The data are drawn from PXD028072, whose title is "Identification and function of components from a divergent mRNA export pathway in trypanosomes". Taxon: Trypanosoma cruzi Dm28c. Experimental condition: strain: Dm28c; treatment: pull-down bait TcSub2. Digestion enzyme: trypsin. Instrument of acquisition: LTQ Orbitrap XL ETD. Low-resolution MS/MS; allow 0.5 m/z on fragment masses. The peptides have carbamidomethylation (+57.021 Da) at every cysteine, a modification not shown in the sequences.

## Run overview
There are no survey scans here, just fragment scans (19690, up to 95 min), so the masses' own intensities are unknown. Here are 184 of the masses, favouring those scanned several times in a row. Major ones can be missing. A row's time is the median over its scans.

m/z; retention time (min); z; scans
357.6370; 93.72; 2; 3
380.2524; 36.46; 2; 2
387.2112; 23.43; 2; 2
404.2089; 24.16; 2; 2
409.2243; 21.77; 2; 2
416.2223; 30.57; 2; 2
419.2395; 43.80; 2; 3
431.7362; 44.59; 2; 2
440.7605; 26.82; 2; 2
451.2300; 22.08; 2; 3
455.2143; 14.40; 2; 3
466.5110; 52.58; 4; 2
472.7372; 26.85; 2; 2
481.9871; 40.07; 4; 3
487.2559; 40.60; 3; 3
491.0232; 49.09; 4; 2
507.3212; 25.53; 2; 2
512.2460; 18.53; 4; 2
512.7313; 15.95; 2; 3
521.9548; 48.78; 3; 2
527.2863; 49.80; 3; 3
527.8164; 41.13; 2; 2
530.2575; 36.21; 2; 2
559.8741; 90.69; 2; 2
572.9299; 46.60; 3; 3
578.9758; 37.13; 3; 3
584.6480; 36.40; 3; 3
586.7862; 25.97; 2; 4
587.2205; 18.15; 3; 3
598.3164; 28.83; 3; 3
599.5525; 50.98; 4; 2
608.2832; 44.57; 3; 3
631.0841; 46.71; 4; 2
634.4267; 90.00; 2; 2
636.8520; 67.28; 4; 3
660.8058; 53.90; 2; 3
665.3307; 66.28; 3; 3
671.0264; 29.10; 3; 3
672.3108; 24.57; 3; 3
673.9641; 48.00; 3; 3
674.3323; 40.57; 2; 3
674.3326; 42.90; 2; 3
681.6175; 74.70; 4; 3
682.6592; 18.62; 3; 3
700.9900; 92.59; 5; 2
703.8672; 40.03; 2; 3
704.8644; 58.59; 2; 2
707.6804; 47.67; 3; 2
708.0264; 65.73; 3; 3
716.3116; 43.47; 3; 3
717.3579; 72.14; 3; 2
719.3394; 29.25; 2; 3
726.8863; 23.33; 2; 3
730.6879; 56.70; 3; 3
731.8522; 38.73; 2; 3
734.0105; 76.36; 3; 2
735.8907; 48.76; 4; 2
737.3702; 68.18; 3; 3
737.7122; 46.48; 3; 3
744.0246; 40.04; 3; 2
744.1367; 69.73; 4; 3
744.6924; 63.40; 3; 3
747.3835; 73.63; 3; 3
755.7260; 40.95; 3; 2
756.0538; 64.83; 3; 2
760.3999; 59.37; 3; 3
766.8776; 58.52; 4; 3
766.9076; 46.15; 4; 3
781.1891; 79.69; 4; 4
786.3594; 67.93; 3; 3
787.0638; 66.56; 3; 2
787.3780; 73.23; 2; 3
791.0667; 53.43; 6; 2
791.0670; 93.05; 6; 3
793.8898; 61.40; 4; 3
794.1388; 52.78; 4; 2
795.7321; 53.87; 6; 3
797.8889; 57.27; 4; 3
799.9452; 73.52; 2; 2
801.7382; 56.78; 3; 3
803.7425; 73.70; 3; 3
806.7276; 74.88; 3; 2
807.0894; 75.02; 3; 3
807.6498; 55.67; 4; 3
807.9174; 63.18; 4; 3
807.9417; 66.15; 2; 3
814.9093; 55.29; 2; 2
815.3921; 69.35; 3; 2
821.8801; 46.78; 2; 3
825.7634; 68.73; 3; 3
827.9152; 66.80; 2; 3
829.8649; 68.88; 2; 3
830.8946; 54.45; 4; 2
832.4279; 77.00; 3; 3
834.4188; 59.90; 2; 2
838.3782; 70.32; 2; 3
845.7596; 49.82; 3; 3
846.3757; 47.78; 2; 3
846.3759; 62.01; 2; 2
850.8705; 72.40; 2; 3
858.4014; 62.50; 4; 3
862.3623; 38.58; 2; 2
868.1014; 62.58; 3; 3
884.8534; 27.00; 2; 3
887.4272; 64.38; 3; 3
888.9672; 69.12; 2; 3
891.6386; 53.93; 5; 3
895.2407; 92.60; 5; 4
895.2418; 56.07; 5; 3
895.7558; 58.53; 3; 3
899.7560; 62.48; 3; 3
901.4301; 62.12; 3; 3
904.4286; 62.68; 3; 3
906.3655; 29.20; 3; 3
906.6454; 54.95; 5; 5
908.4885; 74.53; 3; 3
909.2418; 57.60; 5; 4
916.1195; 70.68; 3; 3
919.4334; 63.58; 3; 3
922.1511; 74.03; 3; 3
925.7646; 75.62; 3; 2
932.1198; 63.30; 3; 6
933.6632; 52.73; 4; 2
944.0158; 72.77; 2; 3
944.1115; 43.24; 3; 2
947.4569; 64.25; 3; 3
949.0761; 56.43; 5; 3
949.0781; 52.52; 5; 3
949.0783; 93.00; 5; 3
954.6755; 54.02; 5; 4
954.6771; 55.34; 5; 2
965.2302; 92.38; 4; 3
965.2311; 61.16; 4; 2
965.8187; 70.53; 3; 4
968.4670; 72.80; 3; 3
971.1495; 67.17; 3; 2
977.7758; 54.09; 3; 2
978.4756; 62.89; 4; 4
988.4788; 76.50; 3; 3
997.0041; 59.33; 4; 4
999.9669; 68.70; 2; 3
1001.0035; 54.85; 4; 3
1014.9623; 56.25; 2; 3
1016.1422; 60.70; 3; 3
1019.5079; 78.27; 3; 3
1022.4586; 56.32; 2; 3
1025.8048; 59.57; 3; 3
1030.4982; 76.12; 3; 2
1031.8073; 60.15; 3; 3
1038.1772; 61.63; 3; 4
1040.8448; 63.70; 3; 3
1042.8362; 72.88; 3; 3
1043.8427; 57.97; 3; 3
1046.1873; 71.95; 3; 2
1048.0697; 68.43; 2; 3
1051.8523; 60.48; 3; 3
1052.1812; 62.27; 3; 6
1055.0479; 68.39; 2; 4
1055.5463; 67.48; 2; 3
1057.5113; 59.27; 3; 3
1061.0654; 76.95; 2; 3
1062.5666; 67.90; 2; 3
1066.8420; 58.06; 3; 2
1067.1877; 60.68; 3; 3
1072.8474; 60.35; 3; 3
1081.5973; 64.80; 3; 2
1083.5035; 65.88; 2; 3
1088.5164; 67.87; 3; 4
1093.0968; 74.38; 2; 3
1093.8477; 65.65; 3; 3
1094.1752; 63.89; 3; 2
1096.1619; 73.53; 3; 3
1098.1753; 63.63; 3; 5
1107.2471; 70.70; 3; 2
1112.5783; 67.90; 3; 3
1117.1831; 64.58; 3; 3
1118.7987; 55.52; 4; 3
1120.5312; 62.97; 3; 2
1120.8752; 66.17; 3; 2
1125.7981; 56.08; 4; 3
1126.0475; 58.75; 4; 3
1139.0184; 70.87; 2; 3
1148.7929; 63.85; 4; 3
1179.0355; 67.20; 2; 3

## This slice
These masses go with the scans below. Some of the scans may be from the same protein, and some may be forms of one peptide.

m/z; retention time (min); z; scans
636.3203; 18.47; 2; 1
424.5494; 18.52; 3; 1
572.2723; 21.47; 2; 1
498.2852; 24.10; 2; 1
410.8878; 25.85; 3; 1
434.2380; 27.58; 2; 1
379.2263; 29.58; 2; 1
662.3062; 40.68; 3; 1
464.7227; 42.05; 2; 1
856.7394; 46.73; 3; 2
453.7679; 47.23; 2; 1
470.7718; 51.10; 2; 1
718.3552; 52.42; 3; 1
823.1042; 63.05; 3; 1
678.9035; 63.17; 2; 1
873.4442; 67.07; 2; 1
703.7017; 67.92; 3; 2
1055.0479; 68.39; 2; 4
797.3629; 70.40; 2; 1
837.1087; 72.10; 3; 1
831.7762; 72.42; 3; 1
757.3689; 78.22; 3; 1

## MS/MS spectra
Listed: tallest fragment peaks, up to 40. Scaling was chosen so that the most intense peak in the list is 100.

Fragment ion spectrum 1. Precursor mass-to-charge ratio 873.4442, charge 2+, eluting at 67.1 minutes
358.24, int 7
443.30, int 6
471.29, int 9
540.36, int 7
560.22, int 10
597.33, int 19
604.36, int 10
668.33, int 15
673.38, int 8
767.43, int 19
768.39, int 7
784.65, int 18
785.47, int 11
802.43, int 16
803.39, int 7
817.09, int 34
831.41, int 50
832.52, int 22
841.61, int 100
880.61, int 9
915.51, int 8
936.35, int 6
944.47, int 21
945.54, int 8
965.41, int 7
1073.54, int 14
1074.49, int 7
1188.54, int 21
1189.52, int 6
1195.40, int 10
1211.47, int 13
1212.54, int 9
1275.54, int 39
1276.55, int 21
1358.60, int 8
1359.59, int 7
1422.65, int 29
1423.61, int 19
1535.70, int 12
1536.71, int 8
Top hit: LPLFSDEIYAGM[+15.9949]VFK - near certain, 99%
Source protein: Tyrosine aminotransferase (P33447)
What each peak is: 597.33: y5 | 668.33: y6 | 831.41: y7 | 944.47: y8 | 1073.54: y9 | 1188.54: y10 | 1275.54: y11 | 1422.65: y12 | 1535.70: y13 | 817.09: y14²⁺ | 471.29: b4 | 673.38: b6 | 802.43: b7 | 915.51: b8 | 443.30: a4 | 803.39: b7 isotope | 832.52: y7 isotope | 945.54: y8 isotope | 1074.49: y9 isotope | 1189.52: y10 isotope | 1276.55: y11 isotope | 1423.61: y12 isotope | 1536.71: y13 isotope

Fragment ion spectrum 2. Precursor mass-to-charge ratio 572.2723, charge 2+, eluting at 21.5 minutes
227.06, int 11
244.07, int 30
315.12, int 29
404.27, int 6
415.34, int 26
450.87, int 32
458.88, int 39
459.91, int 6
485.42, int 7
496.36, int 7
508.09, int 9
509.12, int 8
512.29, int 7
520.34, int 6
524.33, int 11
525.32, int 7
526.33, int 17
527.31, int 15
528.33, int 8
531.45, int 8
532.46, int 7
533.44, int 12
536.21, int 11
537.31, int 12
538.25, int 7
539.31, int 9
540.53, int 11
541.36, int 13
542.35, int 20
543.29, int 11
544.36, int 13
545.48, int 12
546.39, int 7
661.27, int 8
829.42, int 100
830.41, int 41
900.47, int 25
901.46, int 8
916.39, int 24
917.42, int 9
Top hit: DQAPAQETQR - near certain, 99%
Source protein: Small ribosomal subunit protein uS10 (C3747_116g35, A0A2V2WDB1)
What each peak is: 404.27: y3 | 661.27: y5 | 829.42: y7 | 415.34: y7²⁺ | 900.47: y8 | 450.87: y8²⁺ | 244.07: b2 | 315.12: b3 | 227.06: b2-NH3 | 830.41: y7 isotope | 901.46: y8 isotope

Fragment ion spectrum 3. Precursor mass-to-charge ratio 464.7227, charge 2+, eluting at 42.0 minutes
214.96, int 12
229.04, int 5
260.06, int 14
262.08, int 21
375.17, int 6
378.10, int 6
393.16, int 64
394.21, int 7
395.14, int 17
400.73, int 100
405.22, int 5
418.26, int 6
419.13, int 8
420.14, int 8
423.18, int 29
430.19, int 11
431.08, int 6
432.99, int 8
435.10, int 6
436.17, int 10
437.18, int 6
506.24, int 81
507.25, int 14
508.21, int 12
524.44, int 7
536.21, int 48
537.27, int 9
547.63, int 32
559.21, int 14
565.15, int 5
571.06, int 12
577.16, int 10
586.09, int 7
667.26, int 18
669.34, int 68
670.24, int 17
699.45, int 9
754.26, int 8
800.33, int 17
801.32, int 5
Top hit: GAMYLMSR - near certain, 99%
Source protein: Tyrosine aminotransferase (P33447)
What each peak is: 262.08: y2 | 393.16: y3 | 506.24: y4 | 669.34: y5 | 800.33: y6 | 400.73: y6²⁺ | 436.17: y7²⁺ | 260.06: b3 | 423.18: b4 | 536.21: b5 | 667.26: b6 | 754.26: b7 | 375.17: y3-H2O | 405.22: b4-H2O | 395.14: a4 | 394.21: y3 isotope | 507.25: y4 isotope | 537.27: b5 isotope | 670.24: y5 isotope | 801.32: y6 isotope

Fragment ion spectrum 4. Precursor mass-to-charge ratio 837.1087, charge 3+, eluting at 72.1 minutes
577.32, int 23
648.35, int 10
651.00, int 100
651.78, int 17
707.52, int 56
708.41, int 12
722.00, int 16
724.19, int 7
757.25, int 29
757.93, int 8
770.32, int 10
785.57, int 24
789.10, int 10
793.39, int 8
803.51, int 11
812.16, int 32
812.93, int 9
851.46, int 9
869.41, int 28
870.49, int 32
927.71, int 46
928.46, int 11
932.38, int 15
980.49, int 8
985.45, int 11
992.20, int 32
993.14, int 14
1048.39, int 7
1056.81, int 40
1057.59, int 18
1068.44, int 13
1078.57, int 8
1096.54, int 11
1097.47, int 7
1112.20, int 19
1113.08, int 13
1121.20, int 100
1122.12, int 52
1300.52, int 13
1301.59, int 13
Top hit: [+42.0106]-LLEEENVQVLPGTIFHAPGFTR - likely, 75%
Source protein: Tyrosine aminotransferase (P33447), if the peptide is right
What each peak is: 577.32: y5 | 648.35: y6 | 932.38: y8 | 1300.52: y12 | 651.00: y12²⁺ | 707.52: y13²⁺ | 757.25: y14²⁺ | 870.49: y16²⁺ | 927.71: y17²⁺ | 992.20: y18²⁺ | 1056.81: y19²⁺ | 1121.20: y20²⁺ | 770.32: b6 | 869.41: b7 | 1096.54: b9 | 812.16: y15-H2O²⁺ | 1112.20: y20-H2O²⁺ | 851.46: b7-H2O | 980.49: b8-NH3 | 1078.57: b9-H2O | 785.57: y7 or y21³⁺ | 1097.47: b9 isotope | 1301.59: y12 isotope

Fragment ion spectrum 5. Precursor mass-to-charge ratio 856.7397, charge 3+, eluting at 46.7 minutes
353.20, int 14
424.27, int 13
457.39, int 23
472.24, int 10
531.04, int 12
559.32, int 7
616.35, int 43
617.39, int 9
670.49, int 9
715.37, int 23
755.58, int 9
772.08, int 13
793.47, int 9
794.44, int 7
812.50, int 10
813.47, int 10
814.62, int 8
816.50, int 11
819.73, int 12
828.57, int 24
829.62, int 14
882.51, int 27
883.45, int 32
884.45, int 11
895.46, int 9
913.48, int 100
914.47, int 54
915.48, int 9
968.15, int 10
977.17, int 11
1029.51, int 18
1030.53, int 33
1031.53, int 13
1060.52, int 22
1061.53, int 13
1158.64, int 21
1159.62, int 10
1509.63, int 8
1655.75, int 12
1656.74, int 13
Top hit: LKEAIDSQECNGYFPTVGSPEAR - very likely, 90%
Source protein: Tyrosine aminotransferase (P33447)
What each peak is: 472.24: y4 | 559.32: y5 | 616.35: y6 | 715.37: y7 | 816.50: y8 | 913.48: y9 | 457.39: y9²⁺ | 1060.52: y10 | 531.04: y10²⁺ | 670.49: b6 | 1655.75: b14 | 828.57: b14²⁺ | 977.17: b17²⁺ | 895.46: y9-H2O | 353.20: b3-H2O | 424.27: b4-H2O | 968.15: b17-H2O²⁺ | 617.39: y6 isotope | 914.47: y9 isotope | 1061.53: y10 isotope | 1656.74: b14 isotope

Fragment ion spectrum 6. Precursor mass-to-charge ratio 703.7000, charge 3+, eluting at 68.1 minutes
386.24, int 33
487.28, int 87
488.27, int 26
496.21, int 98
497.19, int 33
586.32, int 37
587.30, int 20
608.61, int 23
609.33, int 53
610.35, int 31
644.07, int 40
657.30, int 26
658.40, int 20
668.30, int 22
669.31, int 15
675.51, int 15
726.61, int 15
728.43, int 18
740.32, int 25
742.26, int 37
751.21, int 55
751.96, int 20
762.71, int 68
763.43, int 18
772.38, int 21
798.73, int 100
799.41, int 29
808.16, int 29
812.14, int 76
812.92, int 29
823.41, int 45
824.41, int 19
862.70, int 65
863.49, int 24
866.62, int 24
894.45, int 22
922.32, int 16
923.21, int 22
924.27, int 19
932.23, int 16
Top hit: ITSFPIDAGVDVAITIPHDQ - very likely, 90%
Source protein: Small ribosomal subunit protein uS10 (C3747_116g35, A0A2V2WDB1)
What each peak is: 496.21: y4 | 609.33: y5 | 823.41: y7 | 894.45: y8 | 668.30: y13²⁺ | 608.61: b12²⁺ | 644.07: b13²⁺ | 751.21: b15²⁺ | 798.73: b16-H2O²⁺ | 497.19: y4 isotope | 824.41: y7 isotope

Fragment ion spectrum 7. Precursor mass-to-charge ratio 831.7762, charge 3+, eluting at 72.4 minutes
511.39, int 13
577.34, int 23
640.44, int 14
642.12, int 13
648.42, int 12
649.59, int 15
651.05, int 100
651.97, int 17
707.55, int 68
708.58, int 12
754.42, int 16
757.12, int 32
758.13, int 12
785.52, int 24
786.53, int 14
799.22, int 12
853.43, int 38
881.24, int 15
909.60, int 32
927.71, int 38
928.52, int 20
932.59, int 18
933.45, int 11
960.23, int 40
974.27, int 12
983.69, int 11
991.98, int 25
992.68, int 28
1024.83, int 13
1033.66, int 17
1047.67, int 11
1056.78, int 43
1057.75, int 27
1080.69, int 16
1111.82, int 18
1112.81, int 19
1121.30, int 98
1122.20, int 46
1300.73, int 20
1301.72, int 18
Top hit: [+26.0157]-LLEEENVQVLPGTIFHAPGFTR - very likely, 90%
Source protein: Tyrosine aminotransferase (P33447)
What each peak is: 577.34: y5 | 648.42: y6 | 785.52: y7 | 932.59: y8 | 1300.73: y12 | 651.05: y12²⁺ | 707.55: y13²⁺ | 757.12: y14²⁺ | 927.71: y17²⁺ | 991.98: y18²⁺ | 1056.78: y19²⁺ | 1121.30: y20²⁺ | 511.39: b4 | 640.44: b5 | 754.42: b6 | 853.43: b7 | 1080.69: b9 | 642.12: y12-H2O²⁺ | 1047.67: y19-H2O²⁺ | 786.53: y7 isotope | 933.45: y8 isotope | 1301.72: y12 isotope

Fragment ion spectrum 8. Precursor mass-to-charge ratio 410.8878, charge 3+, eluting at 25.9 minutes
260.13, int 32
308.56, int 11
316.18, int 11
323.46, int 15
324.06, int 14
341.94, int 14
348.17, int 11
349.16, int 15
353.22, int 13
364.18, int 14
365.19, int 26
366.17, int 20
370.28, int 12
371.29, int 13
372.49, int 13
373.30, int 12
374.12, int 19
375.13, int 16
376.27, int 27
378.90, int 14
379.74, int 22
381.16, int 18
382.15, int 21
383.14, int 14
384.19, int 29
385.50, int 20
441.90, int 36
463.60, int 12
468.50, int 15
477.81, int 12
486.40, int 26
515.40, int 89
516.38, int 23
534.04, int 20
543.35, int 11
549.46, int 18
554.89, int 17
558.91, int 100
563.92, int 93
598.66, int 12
Top hit: NSFVHKEELK - very likely, 90%
Source protein: Tyrosine aminotransferase (P33447)
What each peak is: 260.13: y2 | 441.90: y7²⁺ | 515.40: y8²⁺ | 558.91: y9²⁺ | 349.16: b3 | 486.40: b8²⁺

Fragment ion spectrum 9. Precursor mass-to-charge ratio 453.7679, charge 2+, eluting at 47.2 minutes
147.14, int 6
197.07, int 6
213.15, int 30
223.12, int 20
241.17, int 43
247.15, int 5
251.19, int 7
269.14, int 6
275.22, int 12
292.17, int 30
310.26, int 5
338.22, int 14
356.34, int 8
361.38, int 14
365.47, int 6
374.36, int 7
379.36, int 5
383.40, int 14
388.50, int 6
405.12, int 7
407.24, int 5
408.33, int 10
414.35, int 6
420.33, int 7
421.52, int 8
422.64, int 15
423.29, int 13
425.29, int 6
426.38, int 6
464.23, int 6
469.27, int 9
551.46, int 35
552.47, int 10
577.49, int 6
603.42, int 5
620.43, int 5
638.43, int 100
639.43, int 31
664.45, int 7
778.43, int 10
Top hit: not identified

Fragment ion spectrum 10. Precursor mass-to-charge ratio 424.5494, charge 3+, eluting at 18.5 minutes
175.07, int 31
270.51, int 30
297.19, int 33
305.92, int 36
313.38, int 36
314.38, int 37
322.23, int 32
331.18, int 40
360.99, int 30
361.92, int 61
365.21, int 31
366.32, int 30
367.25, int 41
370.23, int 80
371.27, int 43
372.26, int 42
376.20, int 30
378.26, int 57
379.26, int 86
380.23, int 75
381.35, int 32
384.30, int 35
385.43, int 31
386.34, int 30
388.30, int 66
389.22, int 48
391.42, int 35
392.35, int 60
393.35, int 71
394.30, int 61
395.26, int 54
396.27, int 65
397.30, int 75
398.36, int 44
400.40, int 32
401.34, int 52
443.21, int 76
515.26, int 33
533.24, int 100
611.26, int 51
Top hit: KDQAPAQETQR - near certain, 98%
Source protein: Small ribosomal subunit protein uS10 (C3747_116g35, A0A2V2WDB1)
What each peak is: 175.07: y1 | 533.24: y4 | 331.18: y5²⁺ | 443.21: b4 | 270.51: b5²⁺ | 611.26: b6 | 370.23: b7²⁺ | 360.99: b7-H2O²⁺

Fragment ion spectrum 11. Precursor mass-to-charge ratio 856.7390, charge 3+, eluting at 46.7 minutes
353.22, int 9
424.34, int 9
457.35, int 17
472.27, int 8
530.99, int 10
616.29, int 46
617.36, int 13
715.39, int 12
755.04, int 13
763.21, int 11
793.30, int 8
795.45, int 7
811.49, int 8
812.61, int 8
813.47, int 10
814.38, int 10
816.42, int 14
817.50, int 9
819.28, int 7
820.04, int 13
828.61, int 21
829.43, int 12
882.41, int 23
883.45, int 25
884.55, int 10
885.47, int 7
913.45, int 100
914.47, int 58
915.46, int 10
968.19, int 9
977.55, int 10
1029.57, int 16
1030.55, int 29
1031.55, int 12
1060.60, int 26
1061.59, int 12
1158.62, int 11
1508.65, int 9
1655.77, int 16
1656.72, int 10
The same precursor as scan 5 and at about the same time. The peaks in common include scan 5's y4, y6, y7, y8, y9, y9²⁺, y10 and y10²⁺.
Top hit: LKEAIDSQECNGYFPTVGSPEAR - very likely, 90%
Source protein: Tyrosine aminotransferase (P33447)
What each peak is: 472.27: y4 | 616.29: y6 | 715.39: y7 | 816.42: y8 | 913.45: y9 | 457.35: y9²⁺ | 1060.60: y10 | 530.99: y10²⁺ | 885.47: b8 | 1508.65: b13 | 755.04: b13²⁺ | 1655.77: b14 | 828.61: b14²⁺ | 353.22: b3-H2O | 424.34: b4-H2O | 968.19: b17-H2O²⁺ | 617.36: y6 isotope | 817.50: y8 isotope | 914.47: y9 isotope | 1061.59: y10 isotope | 1656.72: b14 isotope

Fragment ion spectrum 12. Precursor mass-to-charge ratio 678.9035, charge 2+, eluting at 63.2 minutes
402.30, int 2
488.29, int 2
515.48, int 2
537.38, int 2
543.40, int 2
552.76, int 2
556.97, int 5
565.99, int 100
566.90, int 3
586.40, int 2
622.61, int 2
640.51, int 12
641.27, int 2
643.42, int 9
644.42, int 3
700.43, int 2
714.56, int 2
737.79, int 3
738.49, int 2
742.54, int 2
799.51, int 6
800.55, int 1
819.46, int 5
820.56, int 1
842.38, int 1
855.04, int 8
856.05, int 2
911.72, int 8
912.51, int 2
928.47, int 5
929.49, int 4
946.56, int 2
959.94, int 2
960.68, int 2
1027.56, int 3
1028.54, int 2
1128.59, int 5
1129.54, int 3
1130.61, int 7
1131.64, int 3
Top hit: ILPSFGVGAILNR - near certain, 99%
Source protein: Mitochondrial carrier protein (TCDM_08430, V5B7S6)
What each peak is: 402.30: y3 | 515.48: y4 | 586.40: y5 | 643.42: y6 | 799.51: y8 | 946.56: y9 | 1130.61: y11 | 565.99: y11²⁺ | 622.61: y12²⁺ | 714.56: b7 | 644.42: y6 isotope | 800.55: y8 isotope | 1131.64: y11 isotope

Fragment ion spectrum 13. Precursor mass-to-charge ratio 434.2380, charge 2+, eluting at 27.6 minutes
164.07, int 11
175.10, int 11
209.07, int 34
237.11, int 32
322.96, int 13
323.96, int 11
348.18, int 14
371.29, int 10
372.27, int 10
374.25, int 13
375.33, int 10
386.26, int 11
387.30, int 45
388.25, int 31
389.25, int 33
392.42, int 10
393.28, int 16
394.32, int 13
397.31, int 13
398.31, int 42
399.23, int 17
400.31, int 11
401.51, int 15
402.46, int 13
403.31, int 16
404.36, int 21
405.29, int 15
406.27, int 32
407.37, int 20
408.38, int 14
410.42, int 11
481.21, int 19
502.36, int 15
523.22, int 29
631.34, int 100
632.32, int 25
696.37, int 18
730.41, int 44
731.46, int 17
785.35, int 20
Top hit: HVEDIVR - near certain, 98%
Source protein: Tyrosine aminotransferase (P33447)
What each peak is: 175.10: y1 | 387.30: y3 | 502.36: y4 | 631.34: y5 | 730.41: y6 | 237.11: b2 | 481.21: b4 | 348.18: b3-H2O | 209.07: a2 | 632.32: y5 isotope | 731.46: y6 isotope

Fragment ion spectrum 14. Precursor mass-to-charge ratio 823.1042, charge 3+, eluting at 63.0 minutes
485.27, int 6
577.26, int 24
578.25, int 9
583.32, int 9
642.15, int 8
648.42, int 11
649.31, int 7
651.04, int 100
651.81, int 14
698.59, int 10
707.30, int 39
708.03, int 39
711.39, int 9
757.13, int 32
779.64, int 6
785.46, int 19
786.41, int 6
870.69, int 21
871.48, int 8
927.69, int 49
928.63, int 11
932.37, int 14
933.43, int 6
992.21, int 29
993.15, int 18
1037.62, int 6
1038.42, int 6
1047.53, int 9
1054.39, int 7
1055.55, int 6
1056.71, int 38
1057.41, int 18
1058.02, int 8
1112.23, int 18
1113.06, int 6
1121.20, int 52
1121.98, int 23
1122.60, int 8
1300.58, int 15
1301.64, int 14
Relative to scan 7, the neutral mass is about 26.02 Da lighter. The peaks in common include that scan's y12, y12²⁺, y13²⁺, y14²⁺, y17²⁺, y18²⁺, y19²⁺ and y20²⁺. Shifted by that mass: scan 7's b4 to 485.27, b9 to 1054.39.
Top hit: LLEEENVQVLPGTIFHAPGFTR - near certain, 99%
Source protein: Tyrosine aminotransferase (P33447)
What each peak is: 577.26: y5 | 648.42: y6 | 785.46: y7 | 932.37: y8 | 1300.58: y12 | 651.04: y12²⁺ | 707.30: y13²⁺ | 757.13: y14²⁺ | 870.69: y16²⁺ | 927.69: y17²⁺ | 992.21: y18²⁺ | 1056.71: y19²⁺ | 1121.20: y20²⁺ | 485.27: b4 | 1054.39: b9 | 1047.53: y19-H2O²⁺ | 1112.23: y20-H2O²⁺ | 1037.62: b9-NH3 | 578.25: y5 isotope | 786.41: y7 isotope | 933.43: y8 isotope | 1055.55: b9 isotope | 1301.64: y12 isotope

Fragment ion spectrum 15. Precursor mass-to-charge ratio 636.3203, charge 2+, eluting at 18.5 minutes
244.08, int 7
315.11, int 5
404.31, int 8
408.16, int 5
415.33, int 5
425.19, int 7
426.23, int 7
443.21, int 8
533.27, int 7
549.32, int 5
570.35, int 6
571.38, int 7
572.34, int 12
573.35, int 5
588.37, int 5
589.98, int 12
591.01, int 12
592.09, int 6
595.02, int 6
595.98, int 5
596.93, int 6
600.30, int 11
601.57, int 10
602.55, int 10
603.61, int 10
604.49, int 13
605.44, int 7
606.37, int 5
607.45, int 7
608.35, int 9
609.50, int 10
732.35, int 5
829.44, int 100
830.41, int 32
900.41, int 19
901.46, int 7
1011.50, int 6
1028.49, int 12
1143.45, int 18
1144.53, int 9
Against scan 2, this peptide measures about 128.10 Da heavier. Recurring here: that scan's y3, y7 and y8. Shifted by that mass: scan 2's b3 to 443.21 (b4 here).
Top hit: KDQAPAQETQR - near certain, 99%
Source protein: Small ribosomal subunit protein uS10 (C3747_116g35, A0A2V2WDB1)
What each peak is: 404.31: y3 | 533.27: y4 | 732.35: y6 | 829.44: y7 | 900.41: y8 | 1028.49: y9 | 1143.45: y10 | 572.34: y10²⁺ | 244.08: b2 | 443.21: b4 | 549.32: b10²⁺ | 1011.50: y9-NH3 | 425.19: b4-H2O | 426.23: b4-NH3 | 830.41: y7 isotope | 901.46: y8 isotope | 1144.53: y10 isotope

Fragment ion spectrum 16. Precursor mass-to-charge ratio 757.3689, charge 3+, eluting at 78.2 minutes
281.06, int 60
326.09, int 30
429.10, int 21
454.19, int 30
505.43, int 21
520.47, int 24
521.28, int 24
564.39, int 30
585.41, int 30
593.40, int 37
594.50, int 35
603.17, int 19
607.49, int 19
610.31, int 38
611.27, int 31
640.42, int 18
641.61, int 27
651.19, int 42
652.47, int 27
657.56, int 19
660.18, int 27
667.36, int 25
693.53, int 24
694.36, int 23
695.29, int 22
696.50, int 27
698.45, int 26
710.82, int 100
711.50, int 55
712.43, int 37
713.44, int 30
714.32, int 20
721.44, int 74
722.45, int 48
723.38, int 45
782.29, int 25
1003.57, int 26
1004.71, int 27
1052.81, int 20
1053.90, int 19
Top hit: no peptide assigned

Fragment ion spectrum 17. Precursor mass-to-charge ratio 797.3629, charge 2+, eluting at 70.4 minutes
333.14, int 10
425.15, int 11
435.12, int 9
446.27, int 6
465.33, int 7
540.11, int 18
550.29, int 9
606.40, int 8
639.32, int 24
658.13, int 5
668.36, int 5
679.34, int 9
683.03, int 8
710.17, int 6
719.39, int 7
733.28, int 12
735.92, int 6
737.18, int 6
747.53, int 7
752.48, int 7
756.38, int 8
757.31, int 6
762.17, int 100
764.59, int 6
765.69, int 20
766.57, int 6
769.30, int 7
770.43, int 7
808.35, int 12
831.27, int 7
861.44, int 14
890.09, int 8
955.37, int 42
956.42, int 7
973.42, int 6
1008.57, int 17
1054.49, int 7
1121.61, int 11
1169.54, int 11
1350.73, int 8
Top hit: [-17.0265]-QQNADVFEEDIFR - near certain, 99%
Source protein: Eukaryotic translation initiation factor 3 subunit E (TCDM_09509, V5BEE1)
What each peak is: 435.12: y3 | 550.29: y4 | 679.34: y5 | 808.35: y6 | 955.37: y7 | 1054.49: y8 | 1169.54: y9 | 425.15: b4 | 540.11: b5 | 639.32: b6 | 769.30: b7-NH3 | 733.28: y12-H2O²⁺ or y12-NH3²⁺ | 956.42: y7 isotope

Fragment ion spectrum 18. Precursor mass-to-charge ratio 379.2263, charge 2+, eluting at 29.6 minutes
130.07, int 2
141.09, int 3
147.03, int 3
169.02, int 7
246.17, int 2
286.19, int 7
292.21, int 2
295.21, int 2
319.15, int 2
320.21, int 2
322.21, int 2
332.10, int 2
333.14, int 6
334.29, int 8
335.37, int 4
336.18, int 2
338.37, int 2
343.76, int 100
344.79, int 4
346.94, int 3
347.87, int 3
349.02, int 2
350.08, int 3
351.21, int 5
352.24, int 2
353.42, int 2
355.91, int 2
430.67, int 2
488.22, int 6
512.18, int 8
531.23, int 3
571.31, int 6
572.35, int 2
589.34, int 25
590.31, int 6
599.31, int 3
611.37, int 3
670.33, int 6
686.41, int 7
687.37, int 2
Top hit: APTELVK - very likely, 95%
Source protein: Small ribosomal subunit protein uS10 (C3747_116g35, A0A2V2WDB1)
What each peak is: 147.03: y1 | 488.22: y4 | 589.34: y5 | 295.21: y5²⁺ | 686.41: y6 | 343.76: y6²⁺ | 169.02: b2 | 512.18: b5 | 611.37: b6 | 571.31: y5-H2O | 141.09: a2 | 590.31: y5 isotope | 687.37: y6 isotope

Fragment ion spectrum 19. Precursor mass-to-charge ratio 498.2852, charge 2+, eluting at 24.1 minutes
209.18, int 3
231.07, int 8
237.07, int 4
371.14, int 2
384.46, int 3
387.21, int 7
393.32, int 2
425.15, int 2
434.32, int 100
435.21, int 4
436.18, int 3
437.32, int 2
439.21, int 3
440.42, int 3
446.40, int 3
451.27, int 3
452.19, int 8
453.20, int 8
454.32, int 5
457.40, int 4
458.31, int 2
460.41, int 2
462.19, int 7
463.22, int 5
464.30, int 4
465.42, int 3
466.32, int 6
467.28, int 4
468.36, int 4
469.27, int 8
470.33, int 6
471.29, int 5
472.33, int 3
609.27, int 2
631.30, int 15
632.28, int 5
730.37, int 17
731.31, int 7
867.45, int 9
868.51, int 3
Against scan 13, the neutral mass is about 128.09 Da heavier. Recurring here: scan 13's y3, y5 and y6. Moved by the same mass: that scan's b4 to 609.27 (b5 here).
Top hit: KHVEDIVR - very likely, 95%
Source protein: Tyrosine aminotransferase (P33447)
What each peak is: 387.21: y3 | 631.30: y5 | 730.37: y6 | 867.45: y7 | 434.32: y7²⁺ | 609.27: b5 | 632.28: y5 isotope | 731.31: y6 isotope | 868.51: y7 isotope

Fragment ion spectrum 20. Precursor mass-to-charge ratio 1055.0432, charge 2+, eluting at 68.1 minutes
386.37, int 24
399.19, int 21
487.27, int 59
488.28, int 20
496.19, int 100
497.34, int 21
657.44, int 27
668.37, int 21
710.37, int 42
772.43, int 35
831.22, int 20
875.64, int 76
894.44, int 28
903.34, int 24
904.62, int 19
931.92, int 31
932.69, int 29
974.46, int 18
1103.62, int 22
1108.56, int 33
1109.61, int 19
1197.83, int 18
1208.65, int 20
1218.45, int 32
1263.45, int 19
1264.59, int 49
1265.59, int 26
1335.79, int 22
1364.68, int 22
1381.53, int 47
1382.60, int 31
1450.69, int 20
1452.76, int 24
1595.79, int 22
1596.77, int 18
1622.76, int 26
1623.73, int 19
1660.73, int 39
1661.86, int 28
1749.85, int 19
The same neutral mass as scan 6, in a different charge state and at about the same time. The peaks in common include scan 6's y4, y8 and y13²⁺.
Top hit: ITSFPIDAGVDVAITIPHDQ - near certain, 99%
Source protein: Small ribosomal subunit protein uS10 (C3747_116g35, A0A2V2WDB1)
What each peak is: 399.19: y3 | 496.19: y4 | 710.37: y6 | 894.44: y8 | 1108.56: y10 | 1264.59: y12 | 1335.79: y13 | 668.37: y13²⁺ | 1450.69: y14 | 1660.73: y16 | 831.22: y16²⁺ | 904.62: y17²⁺ | 1595.79: b16-H2O | 497.34: y4 isotope | 1109.61: y10 isotope | 1265.59: y12 isotope | 1596.77: b16-H2O isotope | 1661.86: y16 isotope

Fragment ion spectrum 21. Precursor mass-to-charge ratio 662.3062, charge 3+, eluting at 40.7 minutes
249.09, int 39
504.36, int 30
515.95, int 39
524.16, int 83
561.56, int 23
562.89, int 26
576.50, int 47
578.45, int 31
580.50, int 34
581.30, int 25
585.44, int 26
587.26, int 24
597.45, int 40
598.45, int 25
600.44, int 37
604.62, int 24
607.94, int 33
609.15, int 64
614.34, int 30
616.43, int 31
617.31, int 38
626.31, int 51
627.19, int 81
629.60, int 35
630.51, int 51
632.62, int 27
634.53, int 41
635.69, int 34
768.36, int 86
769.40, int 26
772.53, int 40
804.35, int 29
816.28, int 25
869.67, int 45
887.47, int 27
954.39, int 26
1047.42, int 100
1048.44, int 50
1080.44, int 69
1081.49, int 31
Top hit: KTPCGNGTNTWDTYELK - very likely, 90%
Source protein: Small ribosomal subunit protein uS10 (C3747_116g35, A0A2V2WDB1)
What each peak is: 768.36: y6 | 954.39: y7 | 585.44: y9²⁺ | 816.28: b8 | 609.15: b11²⁺ | 769.40: y6 isotope

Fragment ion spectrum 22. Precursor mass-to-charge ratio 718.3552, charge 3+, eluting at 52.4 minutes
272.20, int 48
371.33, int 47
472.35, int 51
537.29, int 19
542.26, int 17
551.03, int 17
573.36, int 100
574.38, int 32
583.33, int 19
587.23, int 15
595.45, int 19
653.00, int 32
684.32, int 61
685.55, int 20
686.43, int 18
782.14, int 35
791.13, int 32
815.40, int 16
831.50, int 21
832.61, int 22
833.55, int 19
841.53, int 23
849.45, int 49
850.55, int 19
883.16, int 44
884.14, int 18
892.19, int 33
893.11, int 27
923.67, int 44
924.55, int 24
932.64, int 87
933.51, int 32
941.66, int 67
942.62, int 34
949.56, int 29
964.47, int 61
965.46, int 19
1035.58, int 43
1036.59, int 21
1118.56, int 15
Top hit: GKDPNATFTSVADFETTVPR - near certain, 99%
Source protein: Tyrosine aminotransferase (P33447)
What each peak is: 272.20: y2 | 371.33: y3 | 472.35: y4 | 573.36: y5 | 849.45: y7 | 964.47: y8 | 1035.58: y9 | 583.33: b6 | 684.32: b7 | 1118.56: b11 | 595.45: b12²⁺ | 653.00: b13²⁺ | 791.13: b15²⁺ | 841.53: b16²⁺ | 892.19: b17²⁺ | 941.66: b18²⁺ | 551.03: b11-H2O²⁺ | 782.14: b15-H2O²⁺ | 832.61: b16-H2O²⁺ | 883.16: b17-H2O²⁺ | 831.50: b8 or y7-H2O | 932.64: b9 or b18-H2O²⁺ | 574.38: y5 isotope | 850.55: y7 isotope | 965.46: y8 isotope | 1036.59: y9 isotope

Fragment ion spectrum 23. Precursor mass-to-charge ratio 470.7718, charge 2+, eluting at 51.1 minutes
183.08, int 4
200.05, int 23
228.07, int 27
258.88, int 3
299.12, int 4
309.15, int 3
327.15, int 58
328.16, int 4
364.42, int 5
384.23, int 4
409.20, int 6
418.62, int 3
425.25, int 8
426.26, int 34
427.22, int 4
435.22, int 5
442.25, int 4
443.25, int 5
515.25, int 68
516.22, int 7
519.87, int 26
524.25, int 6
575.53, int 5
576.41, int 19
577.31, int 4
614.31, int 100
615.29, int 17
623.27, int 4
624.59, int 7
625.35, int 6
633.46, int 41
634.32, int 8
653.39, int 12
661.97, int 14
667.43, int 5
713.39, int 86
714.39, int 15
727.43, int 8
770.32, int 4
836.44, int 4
Top hit: NLVVPGWR - near certain, 98%
Source protein: Tyrosine aminotransferase (P33447)
What each peak is: 515.25: y4 | 614.31: y5 | 713.39: y6 | 228.07: b2 | 327.15: b3 | 426.26: b4 | 309.15: b3-H2O | 409.20: b4-NH3 | 200.05: a2 | 299.12: a3 | 427.22: b4 isotope | 516.22: y4 isotope | 615.29: y5 isotope | 714.39: y6 isotope

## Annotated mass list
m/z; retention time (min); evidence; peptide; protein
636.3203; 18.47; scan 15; KDQAPAQETQR; Small ribosomal subunit protein uS10 (A0A2V2WDB1)
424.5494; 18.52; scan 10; KDQAPAQETQR; Small ribosomal subunit protein uS10 (A0A2V2WDB1)
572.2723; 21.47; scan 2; DQAPAQETQR; Small ribosomal subunit protein uS10 (A0A2V2WDB1)
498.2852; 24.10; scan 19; KHVEDIVR; Tyrosine aminotransferase (P33447)
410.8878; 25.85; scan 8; NSFVHKEELK; Tyrosine aminotransferase (P33447)
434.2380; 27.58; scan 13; HVEDIVR; Tyrosine aminotransferase (P33447)
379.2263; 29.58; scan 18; APTELVK; Small ribosomal subunit protein uS10 (A0A2V2WDB1)
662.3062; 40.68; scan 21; KTPCGNGTNTWDTYELK; Small ribosomal subunit protein uS10 (A0A2V2WDB1)
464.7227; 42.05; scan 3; GAMYLMSR; Tyrosine aminotransferase (P33447)
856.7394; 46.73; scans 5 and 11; LKEAIDSQECNGYFPTVGSPEAR; Tyrosine aminotransferase (P33447)
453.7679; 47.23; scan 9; not assigned; -
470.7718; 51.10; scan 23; NLVVPGWR; Tyrosine aminotransferase (P33447)
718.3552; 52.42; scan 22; GKDPNATFTSVADFETTVPR; Tyrosine aminotransferase (P33447)
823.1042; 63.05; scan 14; LLEEENVQVLPGTIFHAPGFTR; Tyrosine aminotransferase (P33447)
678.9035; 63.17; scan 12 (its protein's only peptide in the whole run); ILPSFGVGAILNR; Mitochondrial carrier protein (V5B7S6) (rests on one peptide)
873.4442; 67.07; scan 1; LPLFSDEIYAGM[+15.9949]VFK; Tyrosine aminotransferase (P33447)
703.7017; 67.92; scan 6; ITSFPIDAGVDVAITIPHDQ; Small ribosomal subunit protein uS10 (A0A2V2WDB1)
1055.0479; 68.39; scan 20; ITSFPIDAGVDVAITIPHDQ; Small ribosomal subunit protein uS10 (A0A2V2WDB1)
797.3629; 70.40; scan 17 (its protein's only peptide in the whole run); [-17.0265]-QQNADVFEEDIFR; Eukaryotic translation initiation factor 3 subunit E (V5BEE1) (rests on one peptide)
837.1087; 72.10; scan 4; [+42.0106]-LLEEENVQVLPGTIFHAPGFTR (uncertain); Tyrosine aminotransferase (P33447), if the peptide is right
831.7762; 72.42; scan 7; [+26.0157]-LLEEENVQVLPGTIFHAPGFTR; Tyrosine aminotransferase (P33447)
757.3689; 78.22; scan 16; not assigned; -

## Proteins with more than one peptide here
- Scans 1, 3, 5, 7, 8, 11, 13, 14, 19, 22 and 23: 9 peptides of Tyrosine aminotransferase (P33447). These scans cover residues 59-81, 90-99, 197-204, 211-245, 254-261, 342-349 and 368-389 of its 416 residues. Scan 4 may belong here too.
- Scans 2, 6, 10, 15, 18, 20 and 21: 5 peptides of Small ribosomal subunit protein uS10 (C3747_116g35, A0A2V2WDB1). These scans cover residues 6-16, 64-80, 90-96 and 98-117 of its 117 residues.